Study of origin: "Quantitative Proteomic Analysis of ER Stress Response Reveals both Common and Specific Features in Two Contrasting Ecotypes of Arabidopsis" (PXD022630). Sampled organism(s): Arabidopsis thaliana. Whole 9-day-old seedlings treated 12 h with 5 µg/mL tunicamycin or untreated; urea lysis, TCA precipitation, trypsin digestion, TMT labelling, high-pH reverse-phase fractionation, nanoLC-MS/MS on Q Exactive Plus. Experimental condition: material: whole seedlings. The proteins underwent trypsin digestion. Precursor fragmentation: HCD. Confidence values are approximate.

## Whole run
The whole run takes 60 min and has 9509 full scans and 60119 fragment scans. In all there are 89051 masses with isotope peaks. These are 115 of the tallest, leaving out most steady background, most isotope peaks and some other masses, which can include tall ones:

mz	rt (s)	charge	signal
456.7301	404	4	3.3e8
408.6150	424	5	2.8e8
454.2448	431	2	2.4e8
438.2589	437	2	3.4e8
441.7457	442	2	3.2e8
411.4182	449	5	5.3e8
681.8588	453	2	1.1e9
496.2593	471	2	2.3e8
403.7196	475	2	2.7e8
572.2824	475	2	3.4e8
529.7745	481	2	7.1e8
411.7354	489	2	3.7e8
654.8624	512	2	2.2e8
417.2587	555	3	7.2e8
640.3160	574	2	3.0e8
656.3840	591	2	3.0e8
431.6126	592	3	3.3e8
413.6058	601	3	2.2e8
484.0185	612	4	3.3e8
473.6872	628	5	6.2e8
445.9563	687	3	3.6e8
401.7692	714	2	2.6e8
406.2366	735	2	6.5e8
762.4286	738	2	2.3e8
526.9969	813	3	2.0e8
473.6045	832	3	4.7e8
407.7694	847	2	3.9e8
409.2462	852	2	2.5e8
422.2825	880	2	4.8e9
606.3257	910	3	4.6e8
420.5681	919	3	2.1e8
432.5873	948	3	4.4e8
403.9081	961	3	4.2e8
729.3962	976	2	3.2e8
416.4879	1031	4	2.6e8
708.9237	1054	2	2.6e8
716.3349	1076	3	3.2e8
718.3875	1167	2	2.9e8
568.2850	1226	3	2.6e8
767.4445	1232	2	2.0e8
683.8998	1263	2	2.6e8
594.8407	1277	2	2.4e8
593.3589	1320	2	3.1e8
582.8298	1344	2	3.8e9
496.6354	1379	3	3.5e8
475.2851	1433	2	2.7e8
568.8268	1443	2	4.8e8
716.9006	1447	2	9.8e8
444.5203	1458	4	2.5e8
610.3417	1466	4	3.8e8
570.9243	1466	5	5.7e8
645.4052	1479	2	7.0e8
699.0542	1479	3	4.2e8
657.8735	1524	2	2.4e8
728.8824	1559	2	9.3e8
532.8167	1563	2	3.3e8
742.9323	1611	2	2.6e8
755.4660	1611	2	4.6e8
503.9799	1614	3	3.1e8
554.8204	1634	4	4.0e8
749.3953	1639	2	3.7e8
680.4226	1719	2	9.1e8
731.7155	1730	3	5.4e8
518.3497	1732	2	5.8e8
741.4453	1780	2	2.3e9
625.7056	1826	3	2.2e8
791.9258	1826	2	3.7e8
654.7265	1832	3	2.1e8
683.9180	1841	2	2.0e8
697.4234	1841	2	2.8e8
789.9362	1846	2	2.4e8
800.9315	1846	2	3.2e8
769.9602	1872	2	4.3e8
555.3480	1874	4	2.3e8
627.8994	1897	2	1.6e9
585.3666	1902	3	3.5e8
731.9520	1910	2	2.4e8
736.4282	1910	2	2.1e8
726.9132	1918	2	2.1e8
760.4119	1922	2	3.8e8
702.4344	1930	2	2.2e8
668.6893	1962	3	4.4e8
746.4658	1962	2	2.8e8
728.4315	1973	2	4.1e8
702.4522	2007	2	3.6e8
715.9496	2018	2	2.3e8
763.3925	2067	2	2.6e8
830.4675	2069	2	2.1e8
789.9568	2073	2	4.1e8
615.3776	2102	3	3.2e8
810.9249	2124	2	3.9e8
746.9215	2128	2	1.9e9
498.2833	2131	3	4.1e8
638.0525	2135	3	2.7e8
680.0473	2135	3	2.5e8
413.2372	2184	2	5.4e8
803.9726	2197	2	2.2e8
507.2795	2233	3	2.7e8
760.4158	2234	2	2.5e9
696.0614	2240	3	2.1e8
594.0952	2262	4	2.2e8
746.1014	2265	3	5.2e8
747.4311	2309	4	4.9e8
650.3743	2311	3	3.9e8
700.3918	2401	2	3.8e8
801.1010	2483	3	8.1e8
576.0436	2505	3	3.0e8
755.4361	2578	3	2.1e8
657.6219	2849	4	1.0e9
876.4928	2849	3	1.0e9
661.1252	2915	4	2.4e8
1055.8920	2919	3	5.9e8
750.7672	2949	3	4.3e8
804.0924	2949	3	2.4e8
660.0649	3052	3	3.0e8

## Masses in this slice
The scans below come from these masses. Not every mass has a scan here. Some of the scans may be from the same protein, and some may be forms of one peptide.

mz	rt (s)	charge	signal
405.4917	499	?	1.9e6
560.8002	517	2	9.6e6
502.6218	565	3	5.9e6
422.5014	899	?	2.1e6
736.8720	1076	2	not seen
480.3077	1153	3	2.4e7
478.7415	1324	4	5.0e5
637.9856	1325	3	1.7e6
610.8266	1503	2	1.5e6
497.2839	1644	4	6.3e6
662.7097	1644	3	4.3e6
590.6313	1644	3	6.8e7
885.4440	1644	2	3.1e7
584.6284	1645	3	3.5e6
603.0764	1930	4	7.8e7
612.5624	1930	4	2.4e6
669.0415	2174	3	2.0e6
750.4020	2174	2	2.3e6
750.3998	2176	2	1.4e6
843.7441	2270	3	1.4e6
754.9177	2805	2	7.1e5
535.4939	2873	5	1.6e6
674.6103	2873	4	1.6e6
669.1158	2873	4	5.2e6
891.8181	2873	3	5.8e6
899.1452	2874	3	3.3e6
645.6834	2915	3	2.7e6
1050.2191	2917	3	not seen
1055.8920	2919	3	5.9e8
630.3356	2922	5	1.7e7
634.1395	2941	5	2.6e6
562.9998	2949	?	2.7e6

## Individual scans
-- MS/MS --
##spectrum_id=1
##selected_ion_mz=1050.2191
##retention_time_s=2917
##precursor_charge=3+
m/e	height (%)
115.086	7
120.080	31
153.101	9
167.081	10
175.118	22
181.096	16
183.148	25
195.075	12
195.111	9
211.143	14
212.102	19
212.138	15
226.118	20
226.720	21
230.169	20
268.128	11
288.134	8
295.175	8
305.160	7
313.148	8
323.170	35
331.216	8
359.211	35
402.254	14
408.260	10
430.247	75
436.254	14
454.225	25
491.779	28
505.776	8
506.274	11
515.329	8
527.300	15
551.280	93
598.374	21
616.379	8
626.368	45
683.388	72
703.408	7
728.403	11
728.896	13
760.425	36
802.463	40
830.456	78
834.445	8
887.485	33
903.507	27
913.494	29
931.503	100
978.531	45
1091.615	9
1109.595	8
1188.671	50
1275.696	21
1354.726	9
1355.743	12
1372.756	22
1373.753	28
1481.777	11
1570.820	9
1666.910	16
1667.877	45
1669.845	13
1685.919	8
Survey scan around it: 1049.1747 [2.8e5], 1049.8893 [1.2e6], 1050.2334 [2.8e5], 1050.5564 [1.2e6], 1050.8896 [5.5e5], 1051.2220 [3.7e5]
Sequences that fit:
1) (+229.16)-EAPVGFTPPQLDPN(-17.03)TPSPIFAGSTGGLLR	70%
Protein: Photosystem I reaction center subunit II-2, chloroplastic (PSAD2, Q9SA56) (or a close relative), if the peptide is right
Peak assignments:
y1 175.12
y5 515.33
y6 616.38
y7 703.41
y8 760.43
y10 978.53
y11 1091.62
y12 1188.67
y13 1275.70
y14 1372.76
y16 1570.82
y17 1667.88
y17++ 834.45
b1 359.21
b2 430.25
b3 527.30
b4 626.37
b5 683.39
b6 830.46
b7 931.50
b12 1481.78
y14-H2O 1354.73
y14-NH3 1355.74
y15-H2O++ 728.40
y15-NH3++ 728.90
b7-H2O 913.49
a1 331.22
a2 402.25
a4 598.37
a6 802.46
a7 903.51
internal-PN(-17.03)-CO 167.08
internal-PI-CO 183.15
internal-PN(-17.03) 195.08
internal-PP 195.11
internal-PI 211.14
internal-PQ 226.12
internal-PPQ 323.17
internal-PPQL 436.25
internal-PQLD 454.23
internal-PPQLD 551.28
imm. F 120.08
intact tag 230.17
y14 isotope 1373.75

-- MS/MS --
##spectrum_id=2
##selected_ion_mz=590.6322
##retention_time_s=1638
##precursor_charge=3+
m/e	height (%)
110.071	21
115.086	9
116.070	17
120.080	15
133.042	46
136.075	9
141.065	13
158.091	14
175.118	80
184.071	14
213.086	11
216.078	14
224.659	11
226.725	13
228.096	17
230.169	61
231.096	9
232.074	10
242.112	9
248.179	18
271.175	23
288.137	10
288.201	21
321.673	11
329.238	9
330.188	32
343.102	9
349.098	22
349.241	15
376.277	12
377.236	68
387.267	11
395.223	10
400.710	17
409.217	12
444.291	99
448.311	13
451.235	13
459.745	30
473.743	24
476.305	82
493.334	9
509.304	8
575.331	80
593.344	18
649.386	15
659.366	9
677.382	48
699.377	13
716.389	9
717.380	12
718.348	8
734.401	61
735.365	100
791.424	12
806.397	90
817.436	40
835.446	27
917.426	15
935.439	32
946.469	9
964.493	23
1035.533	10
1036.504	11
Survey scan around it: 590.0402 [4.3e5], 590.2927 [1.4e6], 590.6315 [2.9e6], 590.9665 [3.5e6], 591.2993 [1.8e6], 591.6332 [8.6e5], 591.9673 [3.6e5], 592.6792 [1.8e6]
Sequences that fit:
1) (+229.16)-FVNSGTEAC(+57.02)MGVLR	99%
Protein: glutamate-1-semialdehyde 2,1-aminomutase (AT9943_LOCUS13094, A0A7G2ESI9) (or a close relative)
Peak assignments:
y1 175.12
y2 288.20
y3 387.27
y4 444.29
y5 575.33
y6 735.37
y7 806.40
y8 935.44
b1 377.24
b2 476.31
b4 677.38
b5 734.40
b6 835.45
b7 964.49
b8 1035.53
y1-NH3 158.09
y2-NH3 271.18
y8-H2O 917.43
b4-H2O 659.37
b5-H2O 716.39
b5-NH3 717.38
b6-H2O 817.44
b7-H2O 946.47
a1 349.24
a2 448.31
a4 649.39
internal-TE-H2O 213.09
internal-TE 231.10
internal-AC(+57.02) 232.07
internal-MGV 288.14
internal-C(+57.02)MG 349.10
imm. F 120.08
imm. C(cam) 133.04
intact tag 230.17

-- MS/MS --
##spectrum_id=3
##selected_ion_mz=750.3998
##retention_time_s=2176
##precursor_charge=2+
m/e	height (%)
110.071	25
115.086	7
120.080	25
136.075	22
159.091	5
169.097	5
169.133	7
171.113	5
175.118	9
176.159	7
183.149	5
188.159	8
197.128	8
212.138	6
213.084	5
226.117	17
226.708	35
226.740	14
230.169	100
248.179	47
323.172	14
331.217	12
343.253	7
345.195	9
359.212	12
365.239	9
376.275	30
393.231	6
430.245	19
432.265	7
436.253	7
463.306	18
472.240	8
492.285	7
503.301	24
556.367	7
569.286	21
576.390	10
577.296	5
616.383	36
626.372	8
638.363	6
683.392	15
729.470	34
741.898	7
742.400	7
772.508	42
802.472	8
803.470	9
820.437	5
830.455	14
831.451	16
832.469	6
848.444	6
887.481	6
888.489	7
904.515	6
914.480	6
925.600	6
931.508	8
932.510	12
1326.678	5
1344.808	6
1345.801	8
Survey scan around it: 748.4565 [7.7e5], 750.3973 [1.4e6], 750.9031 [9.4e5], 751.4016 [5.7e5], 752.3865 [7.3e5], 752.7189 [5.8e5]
Sequences that fit:
1) (+229.16)-EAPVGFTPPQLD	95%
Protein: Photosystem I reaction center subunit II-2, chloroplastic (PSAD2, Q9SA56) (or a close relative)
Peak assignments:
y4 472.24
y5 569.29
b1 359.21
b2 430.25
b4 626.37
b5 683.39
b6 830.46
b7 931.51
a1 331.22
a6 802.47
parent-NH3++ 741.90
imm. F 120.08
intact tag 230.17
parent-NH3++ isotope 742.40

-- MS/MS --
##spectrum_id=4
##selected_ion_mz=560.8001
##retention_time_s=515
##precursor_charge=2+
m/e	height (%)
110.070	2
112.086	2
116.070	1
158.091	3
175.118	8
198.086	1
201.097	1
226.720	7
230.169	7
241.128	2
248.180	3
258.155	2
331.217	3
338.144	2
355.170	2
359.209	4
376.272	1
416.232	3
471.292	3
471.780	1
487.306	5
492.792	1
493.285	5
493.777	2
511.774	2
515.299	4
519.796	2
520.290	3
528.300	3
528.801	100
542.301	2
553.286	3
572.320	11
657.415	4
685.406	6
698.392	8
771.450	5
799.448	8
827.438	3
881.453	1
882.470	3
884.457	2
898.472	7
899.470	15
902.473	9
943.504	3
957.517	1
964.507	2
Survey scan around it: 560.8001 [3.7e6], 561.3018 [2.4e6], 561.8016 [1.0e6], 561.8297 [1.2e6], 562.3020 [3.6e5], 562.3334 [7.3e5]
Sequences that fit:
1) (+229.16)-EGVGLNM(+15.99)R	99%
Protein: Photosystem I reaction center subunit II-2, chloroplastic (PSAD2, Q9SA56) (or a close relative)
Peak assignments:
y1 175.12
b1 359.21
b2 416.23
b3 515.30
b4 572.32
b5 685.41
b6 799.45
y1-NH3 158.09
y2-CH4SO 258.16
y5-CH4SO 542.30
y7-CH4SO 698.39
a1 331.22
a3 487.31
a5 657.42
a6 771.45
parent-CH4SO++ 528.80
imm. R-NH3 112.09
intact tag 230.17

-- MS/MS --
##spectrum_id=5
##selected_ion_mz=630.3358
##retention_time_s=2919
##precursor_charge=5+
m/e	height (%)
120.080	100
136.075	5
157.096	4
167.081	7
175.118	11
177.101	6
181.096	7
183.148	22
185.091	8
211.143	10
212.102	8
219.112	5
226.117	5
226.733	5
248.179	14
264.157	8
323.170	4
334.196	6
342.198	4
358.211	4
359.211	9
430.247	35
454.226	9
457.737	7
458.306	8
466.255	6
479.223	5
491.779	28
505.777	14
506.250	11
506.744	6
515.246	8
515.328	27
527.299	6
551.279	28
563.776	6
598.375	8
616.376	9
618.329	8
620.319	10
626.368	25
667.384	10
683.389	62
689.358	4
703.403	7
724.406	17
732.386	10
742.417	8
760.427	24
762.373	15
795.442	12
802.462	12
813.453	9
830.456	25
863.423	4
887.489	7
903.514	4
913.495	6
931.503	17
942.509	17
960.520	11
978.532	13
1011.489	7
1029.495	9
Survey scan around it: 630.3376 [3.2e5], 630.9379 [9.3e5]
Sequences that fit:
1) (+229.16)-EAPVGFTPPQLDPNT(-18.01)PSPIFAGSTGGLLR	25%
2) (+229.16)-EAPVGFTPPQLD(-18.01)PNTPSPIFAGSTGGLLR	20%
3) (+229.16)-EAPVGFTPPQLDPNTPS(-18.01)PIFAGSTGGLLR	10%
4) (+229.16)-EAPVGFT(-18.01)PPQLDPNTPSPIFAGSTGGLLR	5%
Protein: Photosystem I reaction center subunit II-2, chloroplastic (PSAD2, Q9SA56) (or a close relative), if the peptide is right
Peak assignments (top candidate):
y1 175.12
y4 458.31
y5 515.33
y6 616.38
y7 703.40
y8 760.43
y10 978.53
b1 359.21
b2 430.25
b3 527.30
b4 626.37
b5 683.39
b6 830.46
b7 931.50
y8-H2O 742.42
y9-H2O 813.45
y10-H2O 960.52
b7-H2O 913.50
a4 598.38
a6 802.46
a7 903.51
internal-VG 157.10
internal-PS-H2O 167.08
internal-T(-18.01)P 181.10
internal-PI-CO 183.15
internal-PS 185.09
internal-PI 211.14
internal-PN 212.10
internal-FA 219.11
internal-PQ 226.12
internal-PPQ 323.17
internal-PIF 358.21
internal-PQLD 454.23
internal-PNT(-18.01)PS 479.22
internal-PPQLD 551.28
imm. F 120.08

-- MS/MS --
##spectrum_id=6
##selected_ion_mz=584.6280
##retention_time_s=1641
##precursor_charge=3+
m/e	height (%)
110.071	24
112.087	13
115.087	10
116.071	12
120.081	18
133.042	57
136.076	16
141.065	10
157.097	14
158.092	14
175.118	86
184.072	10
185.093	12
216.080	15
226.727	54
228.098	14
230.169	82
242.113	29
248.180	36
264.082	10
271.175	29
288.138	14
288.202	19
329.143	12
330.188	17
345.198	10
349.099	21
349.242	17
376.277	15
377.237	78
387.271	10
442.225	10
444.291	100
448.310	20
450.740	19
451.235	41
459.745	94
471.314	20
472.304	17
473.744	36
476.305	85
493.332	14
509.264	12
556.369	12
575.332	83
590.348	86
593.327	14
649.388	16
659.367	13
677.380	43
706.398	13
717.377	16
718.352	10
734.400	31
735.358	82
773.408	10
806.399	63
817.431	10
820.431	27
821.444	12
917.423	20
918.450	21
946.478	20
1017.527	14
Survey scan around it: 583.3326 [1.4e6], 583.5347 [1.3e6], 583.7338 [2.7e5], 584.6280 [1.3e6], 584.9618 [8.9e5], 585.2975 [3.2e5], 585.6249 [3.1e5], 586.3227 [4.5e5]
Sequences that fit:
1) (+229.16)-FVNSGT(-18.01)EAC(+57.02)MGVLR	45%
2) (+229.16)-FVNSGTE(-18.01)AC(+57.02)MGVLR	40%
Protein: glutamate-1-semialdehyde 2,1-aminomutase (AT9943_LOCUS13094, A0A7G2ESI9) (or a close relative)
Peak assignments (top candidate):
y1 175.12
y2 288.20
y3 387.27
y4 444.29
y5 575.33
y6 735.36
y7 806.40
b1 377.24
b2 476.31
b3 590.35
b4 677.38
b5 734.40
b6 817.43
b7 946.48
y1-NH3 158.09
y2-NH3 271.18
y8-H2O 917.42
b4-H2O 659.37
b5-NH3 717.38
a1 349.24
a2 448.31
a4 649.39
a5 706.40
internal-GT(-18.01) 141.07
internal-GV 157.10
internal-SGT(-18.01) 228.10
internal-MGV 288.14
internal-C(+57.02)MG 349.10
imm. R-NH3 112.09
imm. F 120.08
imm. C(cam) 133.04
intact tag 230.17

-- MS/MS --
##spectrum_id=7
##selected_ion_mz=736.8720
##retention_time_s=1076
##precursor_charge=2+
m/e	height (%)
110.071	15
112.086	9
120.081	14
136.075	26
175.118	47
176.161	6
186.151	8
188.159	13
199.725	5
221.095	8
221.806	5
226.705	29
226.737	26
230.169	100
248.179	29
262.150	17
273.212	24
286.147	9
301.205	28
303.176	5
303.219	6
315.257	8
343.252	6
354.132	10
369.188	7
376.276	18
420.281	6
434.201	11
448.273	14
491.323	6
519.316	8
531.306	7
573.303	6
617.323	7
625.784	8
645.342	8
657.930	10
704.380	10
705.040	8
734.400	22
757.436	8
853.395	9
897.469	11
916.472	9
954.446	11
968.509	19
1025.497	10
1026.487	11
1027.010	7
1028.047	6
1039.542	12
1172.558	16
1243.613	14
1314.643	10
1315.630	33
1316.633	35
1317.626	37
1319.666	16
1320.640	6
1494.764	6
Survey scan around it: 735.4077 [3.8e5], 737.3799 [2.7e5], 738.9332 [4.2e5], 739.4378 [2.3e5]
Sequences that fit:
1) (+229.16)-AFATGGYAAMQR	90%
Protein: Phospho-2-dehydro-3-deoxyheptonate aldolase (At1g22410, Q9SK84)
Peak assignments:
y1 175.12
y2 303.18
y8 853.40
y9 954.45
y10 1025.50
y11 1172.56
b1 301.21
b2 448.27
b3 519.32
b6 734.40
b7 897.47
b8 968.51
b9 1039.54
y2-NH3 286.15
a1 273.21
a2 420.28
a3 491.32
imm. R-NH3 112.09
imm. F 120.08
imm. Y 136.08
intact tag 230.17
y10 isotope 1026.49

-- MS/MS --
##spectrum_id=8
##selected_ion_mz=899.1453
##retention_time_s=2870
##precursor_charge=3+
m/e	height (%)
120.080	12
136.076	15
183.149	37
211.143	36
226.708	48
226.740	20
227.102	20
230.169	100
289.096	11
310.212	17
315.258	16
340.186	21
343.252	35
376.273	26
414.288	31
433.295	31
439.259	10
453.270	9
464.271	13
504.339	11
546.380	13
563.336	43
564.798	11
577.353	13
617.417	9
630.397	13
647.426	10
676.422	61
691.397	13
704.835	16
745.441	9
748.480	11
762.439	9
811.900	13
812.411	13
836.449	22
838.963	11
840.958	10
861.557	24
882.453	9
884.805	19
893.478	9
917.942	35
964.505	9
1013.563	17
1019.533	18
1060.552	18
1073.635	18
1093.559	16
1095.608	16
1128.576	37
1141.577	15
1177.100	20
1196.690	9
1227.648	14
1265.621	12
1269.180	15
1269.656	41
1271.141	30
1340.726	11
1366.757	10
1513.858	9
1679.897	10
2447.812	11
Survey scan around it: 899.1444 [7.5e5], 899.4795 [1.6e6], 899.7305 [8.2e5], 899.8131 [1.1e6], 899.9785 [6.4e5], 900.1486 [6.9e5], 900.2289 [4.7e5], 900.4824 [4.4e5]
Sequences that fit:
1) (+229.16)-LAYGGAQEYFGITPDLTTLGK(+229.16) + a sodium ion in place of a proton (+21.982 Da) (site open)	90%
Protein: glutamate-1-semialdehyde 2,1-aminomutase (AT9943_LOCUS13094, A0A7G2ESI9) (or a close relative)
Peak assignments:
y1 376.27
y2 433.30
y3 546.38
y4 647.43
y5 748.48
y6 861.56
y8 1095.61
y9 1196.69
y11 1366.76
y12 1513.86
y13++ 838.96
y19++ 1141.58
y20++ 1177.10
b1 343.25
b2 414.29
b3 577.35
b5 691.40
b6 762.44
b8 1019.53
y4-NH3 630.40
a1 315.26
parent-NH3+++ 893.48
imm. F 120.08
imm. Y 136.08
intact tag 230.17

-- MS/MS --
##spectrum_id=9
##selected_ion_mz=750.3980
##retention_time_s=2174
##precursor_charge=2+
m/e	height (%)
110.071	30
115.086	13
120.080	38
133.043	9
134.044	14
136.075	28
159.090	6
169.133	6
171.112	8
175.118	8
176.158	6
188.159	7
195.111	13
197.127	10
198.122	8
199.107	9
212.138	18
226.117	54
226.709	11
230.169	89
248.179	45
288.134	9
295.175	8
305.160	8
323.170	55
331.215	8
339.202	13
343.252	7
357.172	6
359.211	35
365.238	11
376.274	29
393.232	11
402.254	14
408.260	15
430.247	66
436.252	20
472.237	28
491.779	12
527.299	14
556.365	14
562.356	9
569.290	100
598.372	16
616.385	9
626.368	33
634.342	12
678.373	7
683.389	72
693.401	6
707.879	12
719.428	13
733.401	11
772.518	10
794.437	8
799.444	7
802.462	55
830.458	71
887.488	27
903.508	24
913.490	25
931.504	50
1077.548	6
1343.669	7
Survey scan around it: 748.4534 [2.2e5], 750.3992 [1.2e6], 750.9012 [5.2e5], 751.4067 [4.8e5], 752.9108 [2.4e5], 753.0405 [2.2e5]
Same precursor as scan 3 and at about the same time. Shared peaks include scan 3's b1, b2, b4, b5, b6, b7, y4 and y5.
Sequences that fit:
1) (+229.16)-EAPVGFTPPQLD	99%
Protein: Photosystem I reaction center subunit II-2, chloroplastic (PSAD2, Q9SA56) (or a close relative)
Peak assignments:
y1 134.04
y4 472.24
y5 569.29
b1 359.21
b2 430.25
b3 527.30
b4 626.37
b5 683.39
b6 830.46
b7 931.50
y3-H2O 357.17
b7-H2O 913.49
a1 331.22
a2 402.25
a4 598.37
a6 802.46
a7 903.51
internal-PV-CO 169.13
internal-TP-CO 171.11
internal-PP 195.11
internal-PV 197.13
internal-PQ-CO 198.12
internal-TP 199.11
internal-PQ 226.12
internal-PPQ 323.17
internal-PQL 339.20
internal-PPQL 436.25
imm. F 120.08
intact tag 230.17

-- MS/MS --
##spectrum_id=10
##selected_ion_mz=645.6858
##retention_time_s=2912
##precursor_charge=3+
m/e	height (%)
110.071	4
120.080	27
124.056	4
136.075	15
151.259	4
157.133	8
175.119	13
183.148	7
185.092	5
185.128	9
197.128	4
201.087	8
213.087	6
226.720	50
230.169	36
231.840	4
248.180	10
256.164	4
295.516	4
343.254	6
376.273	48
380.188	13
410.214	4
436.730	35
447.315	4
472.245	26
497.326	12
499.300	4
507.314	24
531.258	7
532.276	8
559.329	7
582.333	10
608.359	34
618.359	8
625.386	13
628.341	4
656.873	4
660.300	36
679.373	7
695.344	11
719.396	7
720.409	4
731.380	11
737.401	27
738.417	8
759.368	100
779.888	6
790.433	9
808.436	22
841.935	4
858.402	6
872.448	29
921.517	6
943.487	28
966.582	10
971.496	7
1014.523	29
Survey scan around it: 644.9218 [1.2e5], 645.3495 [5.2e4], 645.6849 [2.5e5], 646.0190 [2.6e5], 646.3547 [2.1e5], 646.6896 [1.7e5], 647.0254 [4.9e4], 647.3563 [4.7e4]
Sequences that fit:
1) (+229.16)-ADDEVLAALAETMK(+229.16)	99%
Protein: glutamate-1-semialdehyde 2,1-aminomutase (AT9943_LOCUS13094, A0A7G2ESI9) (or a close relative)
Peak assignments:
y1 376.27
y2 507.31
y3 608.36
y4 737.40
y5 808.44
y6 921.52
b3 531.26
b4 660.30
b5 759.37
b6 872.45
b7 943.49
b8 1014.52
y4-H2O 719.40
y5-H2O 790.43
a5 731.38
internal-LA-CO 157.13
internal-LA 185.13
internal-AE 201.09
internal-LAA 256.16
intact tag 230.17
y4-H2O isotope 720.41
y4 isotope 738.42

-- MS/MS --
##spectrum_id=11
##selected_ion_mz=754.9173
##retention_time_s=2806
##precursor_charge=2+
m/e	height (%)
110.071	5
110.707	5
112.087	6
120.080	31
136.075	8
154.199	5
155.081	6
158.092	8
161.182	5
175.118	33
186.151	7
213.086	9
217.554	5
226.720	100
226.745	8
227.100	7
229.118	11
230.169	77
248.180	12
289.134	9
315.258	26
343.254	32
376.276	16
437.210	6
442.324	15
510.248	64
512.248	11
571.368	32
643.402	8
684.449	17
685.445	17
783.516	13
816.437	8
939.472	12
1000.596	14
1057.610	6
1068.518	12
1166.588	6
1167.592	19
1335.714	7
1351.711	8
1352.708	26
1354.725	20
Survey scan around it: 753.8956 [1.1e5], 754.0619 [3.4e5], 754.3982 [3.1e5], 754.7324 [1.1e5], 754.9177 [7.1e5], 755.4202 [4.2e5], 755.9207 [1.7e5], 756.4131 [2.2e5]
Sequences that fit:
1) (+229.16)-LVELVTDGFMR	99%
Protein: glutamate-1-semialdehyde 2,1-aminomutase (AT9943_LOCUS13094, A0A7G2ESI9)
Peak assignments:
y1 175.12
y4 510.25
y10 1166.59
b1 343.25
b2 442.32
b3 571.37
b4 684.45
b5 783.52
y1-NH3 158.09
y2-NH3 289.13
a1 315.26
imm. R-NH3 112.09
imm. F 120.08
intact tag 230.17

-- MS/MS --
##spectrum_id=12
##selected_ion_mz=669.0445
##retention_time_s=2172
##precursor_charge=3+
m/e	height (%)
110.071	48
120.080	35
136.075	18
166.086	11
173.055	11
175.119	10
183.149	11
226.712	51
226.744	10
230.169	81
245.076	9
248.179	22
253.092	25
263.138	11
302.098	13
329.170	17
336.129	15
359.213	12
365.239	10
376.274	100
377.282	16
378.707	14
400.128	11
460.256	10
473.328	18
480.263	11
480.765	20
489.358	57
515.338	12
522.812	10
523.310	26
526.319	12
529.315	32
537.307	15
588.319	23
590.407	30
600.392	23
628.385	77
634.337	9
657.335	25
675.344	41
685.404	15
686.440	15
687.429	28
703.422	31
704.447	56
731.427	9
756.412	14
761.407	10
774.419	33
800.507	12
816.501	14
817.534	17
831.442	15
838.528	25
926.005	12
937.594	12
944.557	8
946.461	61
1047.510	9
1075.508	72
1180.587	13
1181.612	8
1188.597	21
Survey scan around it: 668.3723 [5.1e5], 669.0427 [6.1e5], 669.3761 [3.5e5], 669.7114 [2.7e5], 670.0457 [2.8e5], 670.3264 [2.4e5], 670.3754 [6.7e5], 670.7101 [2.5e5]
Sequences that fit:
1) (+229.16)-ETQSVGDELLNTLK(+229.16)	99%
Protein: Probably inactive leucine-rich repeat receptor-like protein kinase IMK2 (IMK2, Q9SCT4)
Peak assignments:
y1 376.27
y2 489.36
y3 590.41
y4 704.45
y5 817.53
b1 359.21
b2 460.26
b3 588.32
b4 675.34
b5 774.42
b6 831.44
b7 946.46
b8 1075.51
b9 1188.60
y4-H2O 686.44
y4-NH3 687.43
y5-NH3 800.51
b4-H2O 657.34
b5-H2O 756.41
a8 1047.51
internal-GD 173.06
internal-DE 245.08
internal-GDE 302.10
intact tag 230.17
y1 isotope 377.28

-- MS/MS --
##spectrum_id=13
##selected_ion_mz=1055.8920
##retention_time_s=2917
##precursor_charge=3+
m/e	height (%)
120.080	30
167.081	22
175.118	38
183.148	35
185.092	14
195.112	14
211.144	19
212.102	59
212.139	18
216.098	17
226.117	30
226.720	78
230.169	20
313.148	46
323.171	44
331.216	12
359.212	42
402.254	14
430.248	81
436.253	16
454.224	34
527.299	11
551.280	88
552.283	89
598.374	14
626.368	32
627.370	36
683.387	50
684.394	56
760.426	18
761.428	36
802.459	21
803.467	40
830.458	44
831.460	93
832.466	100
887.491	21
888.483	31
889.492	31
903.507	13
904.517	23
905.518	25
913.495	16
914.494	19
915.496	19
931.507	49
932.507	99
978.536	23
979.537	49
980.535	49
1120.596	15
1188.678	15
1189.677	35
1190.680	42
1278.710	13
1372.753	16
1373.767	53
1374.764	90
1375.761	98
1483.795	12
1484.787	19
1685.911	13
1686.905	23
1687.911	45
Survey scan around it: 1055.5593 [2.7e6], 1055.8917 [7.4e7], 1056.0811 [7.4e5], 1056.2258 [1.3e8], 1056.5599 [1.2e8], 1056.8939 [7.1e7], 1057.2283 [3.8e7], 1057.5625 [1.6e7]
Compared with scan 3, this peptide measures about 1665.87 Da heavier. The peaks in common include that scan's b1, b2, b4, b5, b6 and b7.
Sequences that fit:
1) (+229.16)-EAPVGFTPPQLDPNTPSPIFAGSTGGLLR	90%
Protein: Photosystem I reaction center subunit II-2, chloroplastic (PSAD2, Q9SA56) (or a close relative)
Peak assignments:
y1 175.12
y8 760.43
y9 831.46
y10 978.54
y12 1188.68
y14 1372.75
b1 359.21
b2 430.25
b3 527.30
b4 626.37
b5 683.39
b6 830.46
b7 931.51
y6-H2O 598.37
b7-H2O 913.50
a1 331.22
a2 402.25
a6 802.46
a7 903.51
internal-AGS 216.10
internal-PNT 313.15
internal-PPQ 323.17
internal-PPQL 436.25
internal-PQLD 454.22
internal-PPQLD 551.28
imm. F 120.08
intact tag 230.17

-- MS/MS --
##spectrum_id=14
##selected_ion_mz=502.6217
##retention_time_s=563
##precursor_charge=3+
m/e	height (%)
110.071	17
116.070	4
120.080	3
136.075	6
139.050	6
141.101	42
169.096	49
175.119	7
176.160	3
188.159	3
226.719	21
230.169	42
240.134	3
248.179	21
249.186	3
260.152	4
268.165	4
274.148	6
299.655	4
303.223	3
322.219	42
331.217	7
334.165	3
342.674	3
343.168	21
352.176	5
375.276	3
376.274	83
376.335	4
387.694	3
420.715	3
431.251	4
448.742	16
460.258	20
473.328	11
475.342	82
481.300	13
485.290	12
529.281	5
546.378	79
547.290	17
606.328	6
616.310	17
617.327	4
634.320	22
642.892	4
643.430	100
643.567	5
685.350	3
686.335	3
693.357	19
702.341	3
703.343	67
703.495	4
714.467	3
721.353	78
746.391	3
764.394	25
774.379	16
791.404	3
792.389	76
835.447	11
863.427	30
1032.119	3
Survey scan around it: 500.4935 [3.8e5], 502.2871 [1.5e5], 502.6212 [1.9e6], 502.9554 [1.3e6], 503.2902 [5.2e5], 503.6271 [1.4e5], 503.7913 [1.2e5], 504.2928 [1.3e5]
Sequences that fit:
1) (+229.16)-TESSSAAPAVK(+229.16)	99%
Protein: Photosystem I reaction center subunit II-2, chloroplastic (PSAD2, Q9SA56)
Peak assignments:
y1 376.27
y2 475.34
y3 546.38
y4 643.43
y4++ 322.22
y5 714.47
b1 331.22
b2 460.26
b3 547.29
b4 634.32
b5 721.35
b6 792.39
b7 863.43
b3-H2O 529.28
b4-H2O 616.31
b5-H2O 703.34
b6-H2O 774.38
a1 303.22
a4 606.33
a5 693.36
a6 764.39
internal-AP-CO 141.10
internal-AP 169.10
internal-AAP 240.13
internal-PAV 268.17
intact tag 230.17

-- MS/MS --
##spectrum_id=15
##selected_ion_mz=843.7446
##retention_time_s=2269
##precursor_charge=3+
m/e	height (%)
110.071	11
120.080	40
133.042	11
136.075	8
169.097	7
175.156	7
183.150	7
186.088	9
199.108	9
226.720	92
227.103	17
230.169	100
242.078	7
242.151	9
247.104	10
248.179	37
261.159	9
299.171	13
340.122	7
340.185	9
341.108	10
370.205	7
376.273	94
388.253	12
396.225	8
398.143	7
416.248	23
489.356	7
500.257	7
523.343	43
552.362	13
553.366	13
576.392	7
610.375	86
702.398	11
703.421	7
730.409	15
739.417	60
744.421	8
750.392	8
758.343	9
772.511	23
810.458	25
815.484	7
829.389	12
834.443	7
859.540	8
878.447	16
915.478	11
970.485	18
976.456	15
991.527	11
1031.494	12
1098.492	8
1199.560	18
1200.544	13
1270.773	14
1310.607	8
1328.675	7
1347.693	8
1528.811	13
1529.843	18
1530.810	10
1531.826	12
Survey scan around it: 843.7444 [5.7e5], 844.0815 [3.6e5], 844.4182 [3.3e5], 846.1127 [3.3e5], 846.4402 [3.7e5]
Sequences that fit:
1) LGQAAMGEAFLLQGGDC(+57.02)AESFK(+229.16)	99%
Protein: Phospho-2-dehydro-3-deoxyheptonate aldolase (At1g22410, Q9SK84)
Peak assignments:
y1 376.27
y2 523.34
y3 610.38
y4 739.42
y5 810.46
y6 970.49
y9 1199.56
b3 299.17
b4 370.21
b8 758.34
b9 829.39
b10 976.46
y10-NH3 1310.61
imm. F 120.08
imm. C(cam) 133.04
intact tag 230.17
y9 isotope 1200.54

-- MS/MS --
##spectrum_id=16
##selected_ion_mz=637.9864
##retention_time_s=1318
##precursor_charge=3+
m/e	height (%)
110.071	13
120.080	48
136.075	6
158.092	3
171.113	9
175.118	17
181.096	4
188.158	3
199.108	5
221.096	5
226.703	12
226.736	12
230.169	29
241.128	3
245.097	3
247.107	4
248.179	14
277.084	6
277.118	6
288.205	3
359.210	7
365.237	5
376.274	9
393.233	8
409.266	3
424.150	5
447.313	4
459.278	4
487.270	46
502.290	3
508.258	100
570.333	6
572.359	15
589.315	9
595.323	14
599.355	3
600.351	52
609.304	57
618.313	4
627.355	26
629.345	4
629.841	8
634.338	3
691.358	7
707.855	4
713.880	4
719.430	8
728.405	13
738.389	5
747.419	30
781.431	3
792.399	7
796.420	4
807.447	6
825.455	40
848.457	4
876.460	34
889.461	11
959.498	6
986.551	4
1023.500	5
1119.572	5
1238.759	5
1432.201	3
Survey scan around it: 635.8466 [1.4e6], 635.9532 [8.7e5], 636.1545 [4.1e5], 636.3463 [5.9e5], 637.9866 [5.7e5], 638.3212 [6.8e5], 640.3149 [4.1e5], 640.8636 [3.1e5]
Sequences that fit:
1) (+229.16)-EQIFEM(+15.99)PTGGAAIM(+15.99)R	99%
Protein: Photosystem I reaction center subunit II-2, chloroplastic (PSAD2, Q9SA56) (or a close relative)
Peak assignments:
y1 175.12
y6 634.34
y7 691.36
y8 792.40
y9 889.46
b1 359.21
b2 487.27
b3 600.35
b4 747.42
b5 876.46
b6 1023.50
y1-NH3 158.09
y6-CH4SO 570.33
y7-CH4SO 627.36
y8-CH4SO 728.41
y9-CH4SO 825.46
b6-CH4SO 959.50
a2 459.28
a3 572.36
a4 719.43
a5 848.46
internal-FEM(+15.99) 424.15
imm. F 120.08
intact tag 230.17

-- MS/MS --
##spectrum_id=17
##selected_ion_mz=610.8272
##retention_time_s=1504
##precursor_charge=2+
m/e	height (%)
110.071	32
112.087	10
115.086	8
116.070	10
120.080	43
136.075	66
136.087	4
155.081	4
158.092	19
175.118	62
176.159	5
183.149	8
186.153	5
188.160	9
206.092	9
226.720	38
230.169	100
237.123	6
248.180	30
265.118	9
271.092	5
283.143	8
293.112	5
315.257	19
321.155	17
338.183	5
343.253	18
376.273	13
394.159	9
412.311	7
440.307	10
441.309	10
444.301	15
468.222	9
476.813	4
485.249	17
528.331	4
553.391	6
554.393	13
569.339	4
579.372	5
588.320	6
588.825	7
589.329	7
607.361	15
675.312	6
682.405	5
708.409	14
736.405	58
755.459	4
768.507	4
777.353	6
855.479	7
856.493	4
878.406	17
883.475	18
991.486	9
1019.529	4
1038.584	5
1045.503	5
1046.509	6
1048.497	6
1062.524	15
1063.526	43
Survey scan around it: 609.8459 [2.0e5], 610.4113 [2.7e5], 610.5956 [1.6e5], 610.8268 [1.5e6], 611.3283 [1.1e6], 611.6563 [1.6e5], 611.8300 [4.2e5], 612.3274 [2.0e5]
Sequences that fit:
1) (+229.16)-ITYQ(+0.98)FYR	99%
Protein: Photosystem I reaction center subunit II-2, chloroplastic (PSAD2, Q9SA56) (or a close relative)
Peak assignments:
y1 175.12
y2 338.18
y3 485.25
y5 777.35
y6 878.41
b1 343.25
b2 444.30
b3 607.36
b4 736.41
b5 883.48
y1-NH3 158.09
y2-NH3 321.16
y3-NH3 468.22
a1 315.26
a3 579.37
a4 708.41
a5 855.48
internal-TY-CO 237.12
internal-TY 265.12
internal-YQ(+0.98) 293.11
internal-TYQ(+0.98) 394.16
imm. R-NH3 112.09
imm. F 120.08
imm. Y 136.08
intact tag 230.17
a5 isotope 856.49

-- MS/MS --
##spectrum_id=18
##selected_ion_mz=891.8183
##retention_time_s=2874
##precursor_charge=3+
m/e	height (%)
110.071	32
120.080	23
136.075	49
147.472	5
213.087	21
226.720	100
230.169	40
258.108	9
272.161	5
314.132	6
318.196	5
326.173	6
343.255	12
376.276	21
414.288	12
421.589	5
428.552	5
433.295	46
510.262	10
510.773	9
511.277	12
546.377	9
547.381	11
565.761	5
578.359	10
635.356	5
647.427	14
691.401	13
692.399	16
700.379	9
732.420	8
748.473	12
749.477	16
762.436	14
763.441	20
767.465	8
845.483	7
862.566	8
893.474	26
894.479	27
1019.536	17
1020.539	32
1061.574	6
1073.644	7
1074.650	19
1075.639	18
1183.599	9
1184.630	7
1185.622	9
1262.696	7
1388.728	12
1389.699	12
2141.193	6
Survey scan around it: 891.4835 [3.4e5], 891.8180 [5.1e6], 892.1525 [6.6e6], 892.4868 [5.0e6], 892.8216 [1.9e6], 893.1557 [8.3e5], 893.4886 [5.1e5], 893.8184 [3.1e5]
Compared with scan 8, the neutral mass is about 21.98 Da lighter. Recurring here: scan 8's b5, b6, b8, y1, y2, y3, y4 and y5. Shifted by that mass: that scan's y8 to 1073.64.
Sequences that fit:
1) (+229.16)-LAYGGAQEYFGITPDLTTLGK(+229.16)	99%
Protein: glutamate-1-semialdehyde 2,1-aminomutase (AT9943_LOCUS13094, A0A7G2ESI9) (or a close relative)
Peak assignments:
y1 376.28
y2 433.30
y3 546.38
y4 647.43
y5 748.47
y8 1073.64
y17++ 1020.54
b1 343.26
b2 414.29
b5 691.40
b6 762.44
b8 1019.54
internal-GIT 272.16
internal-TPD 314.13
internal-PDL 326.17
imm. F 120.08
imm. Y 136.08
intact tag 230.17

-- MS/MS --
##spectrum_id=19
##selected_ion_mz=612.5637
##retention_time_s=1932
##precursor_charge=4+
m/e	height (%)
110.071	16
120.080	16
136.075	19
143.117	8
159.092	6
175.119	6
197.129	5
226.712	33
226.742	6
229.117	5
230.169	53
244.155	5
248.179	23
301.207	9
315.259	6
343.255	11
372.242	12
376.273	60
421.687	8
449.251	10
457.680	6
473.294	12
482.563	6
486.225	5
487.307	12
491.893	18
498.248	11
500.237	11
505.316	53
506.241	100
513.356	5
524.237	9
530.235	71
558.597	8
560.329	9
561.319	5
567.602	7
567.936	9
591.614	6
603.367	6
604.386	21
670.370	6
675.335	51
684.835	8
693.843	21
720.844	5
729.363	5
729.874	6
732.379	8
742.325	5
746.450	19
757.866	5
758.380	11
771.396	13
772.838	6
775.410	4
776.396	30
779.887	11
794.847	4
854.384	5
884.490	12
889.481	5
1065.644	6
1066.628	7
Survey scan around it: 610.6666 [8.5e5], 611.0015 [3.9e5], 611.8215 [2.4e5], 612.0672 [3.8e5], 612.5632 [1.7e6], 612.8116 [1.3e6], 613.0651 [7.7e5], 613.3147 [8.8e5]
Sequences that fit:
1) (+229.16)-AATSDTLTAPYNDIAAVEK(+229.16) with a calcium ion in place of two protons (+37.947 Da) (unlocalised)	90%
Protein: glutamate-1-semialdehyde 2,1-aminomutase (AT9943_LOCUS13094, A0A7G2ESI9)
Peak assignments:
y1 376.27
y2 505.32
y3 604.39
y5 746.45
y10++ 693.84
y11++ 729.36
y12++ 779.89
b1 301.21
b2 372.24
b3 473.29
b4 560.33
b5 675.34
b6 776.40
b7 889.48
y2-H2O 487.31
y2-H2O++ 244.16
y7-NH3++ 498.25
y10-H2O++ 684.84
y11-NH3++ 720.84
b6-H2O 758.38
internal-VE 229.12
imm. Y 136.08
intact tag 230.17
y11++ isotope 729.87

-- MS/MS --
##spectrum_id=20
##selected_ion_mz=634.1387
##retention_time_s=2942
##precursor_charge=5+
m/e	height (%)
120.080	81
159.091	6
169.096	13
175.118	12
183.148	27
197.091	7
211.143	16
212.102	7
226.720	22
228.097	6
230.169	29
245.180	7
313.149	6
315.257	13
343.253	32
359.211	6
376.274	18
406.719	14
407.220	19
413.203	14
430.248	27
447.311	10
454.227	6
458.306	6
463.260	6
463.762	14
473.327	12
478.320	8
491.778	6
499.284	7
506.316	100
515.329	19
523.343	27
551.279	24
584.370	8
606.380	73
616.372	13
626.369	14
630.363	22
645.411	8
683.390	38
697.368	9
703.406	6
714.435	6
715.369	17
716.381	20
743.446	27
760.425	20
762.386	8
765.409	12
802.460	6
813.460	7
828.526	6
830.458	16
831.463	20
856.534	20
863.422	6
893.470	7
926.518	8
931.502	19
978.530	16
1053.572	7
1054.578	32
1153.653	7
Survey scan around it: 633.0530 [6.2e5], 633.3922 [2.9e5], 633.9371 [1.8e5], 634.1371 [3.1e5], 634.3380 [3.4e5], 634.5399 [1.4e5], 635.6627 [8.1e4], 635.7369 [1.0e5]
Sequences that fit:
1) (+229.16)-EAPVGFTPPQLDPNTPSPIFAGSTGGLLR as its M+1 isotope	95%
Protein: Photosystem I reaction center subunit II-2, chloroplastic (PSAD2, Q9SA56) (or a close relative)
Peak assignments:
y1 175.12
y4 458.31
y5 515.33
y6 616.37
y7 703.41
y8 760.43
y9 831.46
y10 978.53
b1 359.21
b2 430.25
b4 626.37
b5 683.39
b6 830.46
b7 931.50
y9-H2O 813.46
a6 802.46
internal-PNT 313.15
internal-PQLD 454.23
internal-PPQLD 551.28
imm. F 120.08
intact tag 230.17

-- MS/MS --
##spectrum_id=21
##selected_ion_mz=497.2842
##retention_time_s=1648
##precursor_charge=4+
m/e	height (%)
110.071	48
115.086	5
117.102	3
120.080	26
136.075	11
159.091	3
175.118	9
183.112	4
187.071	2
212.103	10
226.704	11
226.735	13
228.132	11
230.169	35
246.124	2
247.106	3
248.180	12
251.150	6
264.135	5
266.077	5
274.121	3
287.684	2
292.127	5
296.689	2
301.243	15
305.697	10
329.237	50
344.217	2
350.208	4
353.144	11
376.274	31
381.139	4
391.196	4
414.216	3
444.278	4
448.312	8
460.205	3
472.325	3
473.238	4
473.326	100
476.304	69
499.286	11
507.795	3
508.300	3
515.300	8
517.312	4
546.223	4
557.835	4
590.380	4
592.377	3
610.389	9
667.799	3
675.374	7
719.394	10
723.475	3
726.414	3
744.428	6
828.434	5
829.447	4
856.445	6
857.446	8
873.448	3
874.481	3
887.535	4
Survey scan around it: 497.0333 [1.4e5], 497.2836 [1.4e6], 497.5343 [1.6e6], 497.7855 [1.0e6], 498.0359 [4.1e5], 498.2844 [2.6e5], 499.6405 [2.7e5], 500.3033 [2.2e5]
Sequences that fit:
1) (+229.16)-VFPNGEVQYLHPK(+229.16)	99%
Protein: Photosystem I reaction center subunit II-2, chloroplastic (PSAD2, Q9SA56) (or a close relative)
Peak assignments:
y1 376.27
y2 473.33
y3 610.39
y3++ 305.70
y4 723.48
y6++ 507.80
y12++ 829.45
b1 329.24
b2 476.30
b5 744.43
b6 873.45
y3-H2O 592.38
y6-NH3++ 499.29
b5-H2O 726.41
b6-NH3 856.45
a1 301.24
a2 448.31
internal-GE 187.07
internal-PN 212.10
internal-VQ 228.13
internal-LH 251.15
internal-QY-CO 264.14
internal-QY 292.13
internal-VQY 391.20
internal-YLH 414.22
imm. H 110.07
imm. F 120.08
imm. Y 136.08
intact tag 230.17
y6++ isotope 508.30

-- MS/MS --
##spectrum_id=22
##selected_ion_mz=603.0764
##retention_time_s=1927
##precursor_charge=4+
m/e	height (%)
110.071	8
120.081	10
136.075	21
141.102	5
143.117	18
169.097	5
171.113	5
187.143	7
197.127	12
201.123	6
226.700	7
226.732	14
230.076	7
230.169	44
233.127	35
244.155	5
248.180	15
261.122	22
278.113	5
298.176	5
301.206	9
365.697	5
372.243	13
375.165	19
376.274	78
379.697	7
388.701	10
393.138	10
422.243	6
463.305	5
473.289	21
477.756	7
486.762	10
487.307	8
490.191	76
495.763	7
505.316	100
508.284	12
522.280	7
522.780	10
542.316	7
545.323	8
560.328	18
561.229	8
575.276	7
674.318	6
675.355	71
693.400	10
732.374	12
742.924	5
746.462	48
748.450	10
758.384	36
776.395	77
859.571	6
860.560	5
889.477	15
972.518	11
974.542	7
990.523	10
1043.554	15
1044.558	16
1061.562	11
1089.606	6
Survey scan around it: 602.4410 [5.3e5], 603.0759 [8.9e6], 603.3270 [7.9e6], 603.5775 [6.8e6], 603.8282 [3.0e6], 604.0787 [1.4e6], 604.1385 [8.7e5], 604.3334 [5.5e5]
Compared with scan 19, the neutral mass is about 37.95 Da lighter. The peaks in common include that scan's b2, b3, b4, b6, b7, y1, y2 and y5.
Sequences that fit:
1) (+229.16)-AATSDTLTAPYNDIAAVEK(+229.16)	99%
Protein: glutamate-1-semialdehyde 2,1-aminomutase (AT9943_LOCUS13094, A0A7G2ESI9)
Peak assignments:
y1 376.27
y2 505.32
y5 746.46
b1 301.21
b2 372.24
b3 473.29
b4 560.33
b5 675.36
b6 776.40
b7 889.48
b8 990.52
b9 1061.56
y2-H2O 487.31
y2-H2O++ 244.16
b4-H2O 542.32
b6-H2O 758.38
b8-H2O 972.52
b9-H2O 1043.55
internal-AP-CO 141.10
internal-AV-CO 143.12
internal-AP 169.10
internal-AV 171.11
internal-ND 230.08
internal-PY-CO 233.13
internal-PY 261.12
internal-YN 278.11
internal-PYN 375.17
internal-YND 393.14
internal-PYND 490.19
internal-PYNDIA 674.32
imm. Y 136.08
intact tag 230.17
b9-H2O isotope 1044.56

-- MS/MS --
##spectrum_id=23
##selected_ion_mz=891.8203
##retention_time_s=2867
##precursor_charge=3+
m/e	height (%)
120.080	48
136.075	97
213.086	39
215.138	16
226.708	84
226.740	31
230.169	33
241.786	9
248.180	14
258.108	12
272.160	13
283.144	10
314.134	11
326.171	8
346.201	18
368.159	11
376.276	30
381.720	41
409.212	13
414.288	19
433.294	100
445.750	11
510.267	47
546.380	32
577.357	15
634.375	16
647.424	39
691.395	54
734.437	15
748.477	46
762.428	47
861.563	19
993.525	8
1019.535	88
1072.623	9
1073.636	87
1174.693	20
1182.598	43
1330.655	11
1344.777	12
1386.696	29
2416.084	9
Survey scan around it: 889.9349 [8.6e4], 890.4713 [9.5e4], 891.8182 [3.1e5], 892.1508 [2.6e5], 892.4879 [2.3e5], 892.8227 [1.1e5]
Same precursor as scan 18 and at about the same time. Shared peaks include that scan's b6, b8, y1, y2, y3, y4, y5 and y8.
Sequences that fit:
1) (+229.16)-LAYGGAQEYFGITPDLTTLGK(+229.16)	99%
Protein: glutamate-1-semialdehyde 2,1-aminomutase (AT9943_LOCUS13094, A0A7G2ESI9) (or a close relative)
Peak assignments:
y1 376.28
y2 433.29
y3 546.38
y4 647.42
y5 748.48
y6 861.56
y8 1073.64
y9 1174.69
y11 1344.78
b2 414.29
b3 577.36
b4 634.38
b5 691.40
b6 762.43
b8 1019.54
b9 1182.60
b11 1386.70
a6 734.44
internal-PD 213.09
internal-IT 215.14
internal-QE 258.11
internal-GIT 272.16
internal-TPD 314.13
internal-PDL 326.17
internal-YFG 368.16
imm. F 120.08
imm. Y 136.08
intact tag 230.17

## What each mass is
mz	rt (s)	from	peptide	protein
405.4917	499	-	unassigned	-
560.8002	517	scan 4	(+229.16)-EGVGLNM(+15.99)R	PSAD2 (or a close relative)
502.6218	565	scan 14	(+229.16)-TESSSAAPAVK(+229.16)	PSAD2
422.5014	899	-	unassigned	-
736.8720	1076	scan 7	(+229.16)-AFATGGYAAMQR	Phospho-2-dehydro-3-deoxyheptonate aldolase (Q9SK84)
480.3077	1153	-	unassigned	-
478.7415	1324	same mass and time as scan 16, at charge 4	(+229.16)-EQIFEM(+15.99)PTGGAAIM(+15.99)R	PSAD2 (or a close relative)
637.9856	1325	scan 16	(+229.16)-EQIFEM(+15.99)PTGGAAIM(+15.99)R	PSAD2 (or a close relative)
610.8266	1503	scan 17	(+229.16)-ITYQ(+0.98)FYR	PSAD2 (or a close relative)
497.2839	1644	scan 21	(+229.16)-VFPNGEVQYLHPK(+229.16)	PSAD2 (or a close relative)
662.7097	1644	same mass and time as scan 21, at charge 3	(+229.16)-VFPNGEVQYLHPK(+229.16)	PSAD2 (or a close relative)
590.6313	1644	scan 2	(+229.16)-FVNSGTEAC(+57.02)MGVLR	glutamate-1-semialdehyde 2,1-aminomutase (A0A7G2ESI9) (or a close relative)
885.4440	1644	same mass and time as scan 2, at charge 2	(+229.16)-FVNSGTEAC(+57.02)MGVLR	glutamate-1-semialdehyde 2,1-aminomutase (A0A7G2ESI9) (or a close relative)
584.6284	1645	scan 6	(+229.16)-FVNSGT(-18.01)EAC(+57.02)MGVLR (site uncertain)	glutamate-1-semialdehyde 2,1-aminomutase (A0A7G2ESI9) (or a close relative)
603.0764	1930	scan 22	(+229.16)-AATSDTLTAPYNDIAAVEK(+229.16)	glutamate-1-semialdehyde 2,1-aminomutase (A0A7G2ESI9)
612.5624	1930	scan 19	(+229.16)-AATSDTLTAPYNDIAAVEK(+229.16), carrying a calcium ion in place of two protons (+37.947 Da) at an undetermined site	glutamate-1-semialdehyde 2,1-aminomutase (A0A7G2ESI9)
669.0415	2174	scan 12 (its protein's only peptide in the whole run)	(+229.16)-ETQSVGDELLNTLK(+229.16)	IMK2 (rests on one peptide)
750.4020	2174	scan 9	(+229.16)-EAPVGFTPPQLD	PSAD2 (or a close relative)
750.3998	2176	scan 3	(+229.16)-EAPVGFTPPQLD	PSAD2 (or a close relative)
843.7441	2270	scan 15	LGQAAMGEAFLLQGGDC(+57.02)AESFK(+229.16)	Phospho-2-dehydro-3-deoxyheptonate aldolase (Q9SK84)
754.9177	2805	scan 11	(+229.16)-LVELVTDGFMR	glutamate-1-semialdehyde 2,1-aminomutase (A0A7G2ESI9)
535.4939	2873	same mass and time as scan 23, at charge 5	(+229.16)-LAYGGAQEYFGITPDLTTLGK(+229.16)	glutamate-1-semialdehyde 2,1-aminomutase (A0A7G2ESI9) (or a close relative)
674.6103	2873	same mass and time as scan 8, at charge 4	(+229.16)-LAYGGAQEYFGITPDLTTLGK(+229.16) plus a sodium ion in place of a proton (+21.982 Da), site not determined	glutamate-1-semialdehyde 2,1-aminomutase (A0A7G2ESI9) (or a close relative)
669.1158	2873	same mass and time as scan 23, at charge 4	(+229.16)-LAYGGAQEYFGITPDLTTLGK(+229.16)	glutamate-1-semialdehyde 2,1-aminomutase (A0A7G2ESI9) (or a close relative)
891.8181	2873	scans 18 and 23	(+229.16)-LAYGGAQEYFGITPDLTTLGK(+229.16)	glutamate-1-semialdehyde 2,1-aminomutase (A0A7G2ESI9) (or a close relative)
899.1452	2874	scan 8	(+229.16)-LAYGGAQEYFGITPDLTTLGK(+229.16) and a sodium ion in place of a proton (+21.982 Da), position not fixed by the fragments	glutamate-1-semialdehyde 2,1-aminomutase (A0A7G2ESI9) (or a close relative)
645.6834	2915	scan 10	(+229.16)-ADDEVLAALAETMK(+229.16)	glutamate-1-semialdehyde 2,1-aminomutase (A0A7G2ESI9) (or a close relative)
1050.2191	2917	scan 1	(+229.16)-EAPVGFTPPQLDPN(-17.03)TPSPIFAGSTGGLLR (uncertain)	PSAD2 (or a close relative), if the peptide is right
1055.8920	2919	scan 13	(+229.16)-EAPVGFTPPQLDPNTPSPIFAGSTGGLLR	PSAD2 (or a close relative)
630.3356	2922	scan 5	(+229.16)-EAPVGFTPPQLDPNT(-18.01)PSPIFAGSTGGLLR (only a guess)	PSAD2 (or a close relative), if the peptide is right
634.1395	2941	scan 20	(+229.16)-EAPVGFTPPQLDPNTPSPIFAGSTGGLLR as its M+1 isotope	PSAD2 (or a close relative)
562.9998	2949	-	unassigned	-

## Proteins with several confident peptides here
- Scans 2, 6, 8, 10, 11, 18, 19, 22 and 23: 5 peptides of glutamate-1-semialdehyde 2,1-aminomutase (AT9943_LOCUS13094, A0A7G2ESI9). These scans cover residues 335-345, 568-581, 612-625, 672-690 and 746-766 of its 926 residues. 3 of the peptides could also come from a close relative.
- Scans 3, 4, 9, 13, 14, 16, 17, 20 and 21: 7 peptides of Photosystem I reaction center subunit II-2, chloroplastic (PSAD2, Q9SA56). These scans cover residues 47-86, 103-117, 144-163 and 176-183 of its 204 residues. 6 of the peptides could also come from a close relative. Scans 1 and 5 may belong here too.
- Scans 7 and 15: 2 peptides of Phospho-2-dehydro-3-deoxyheptonate aldolase (At1g22410, Q9SK84). These scans cover residues 123-144 and 240-251 of its 527 residues.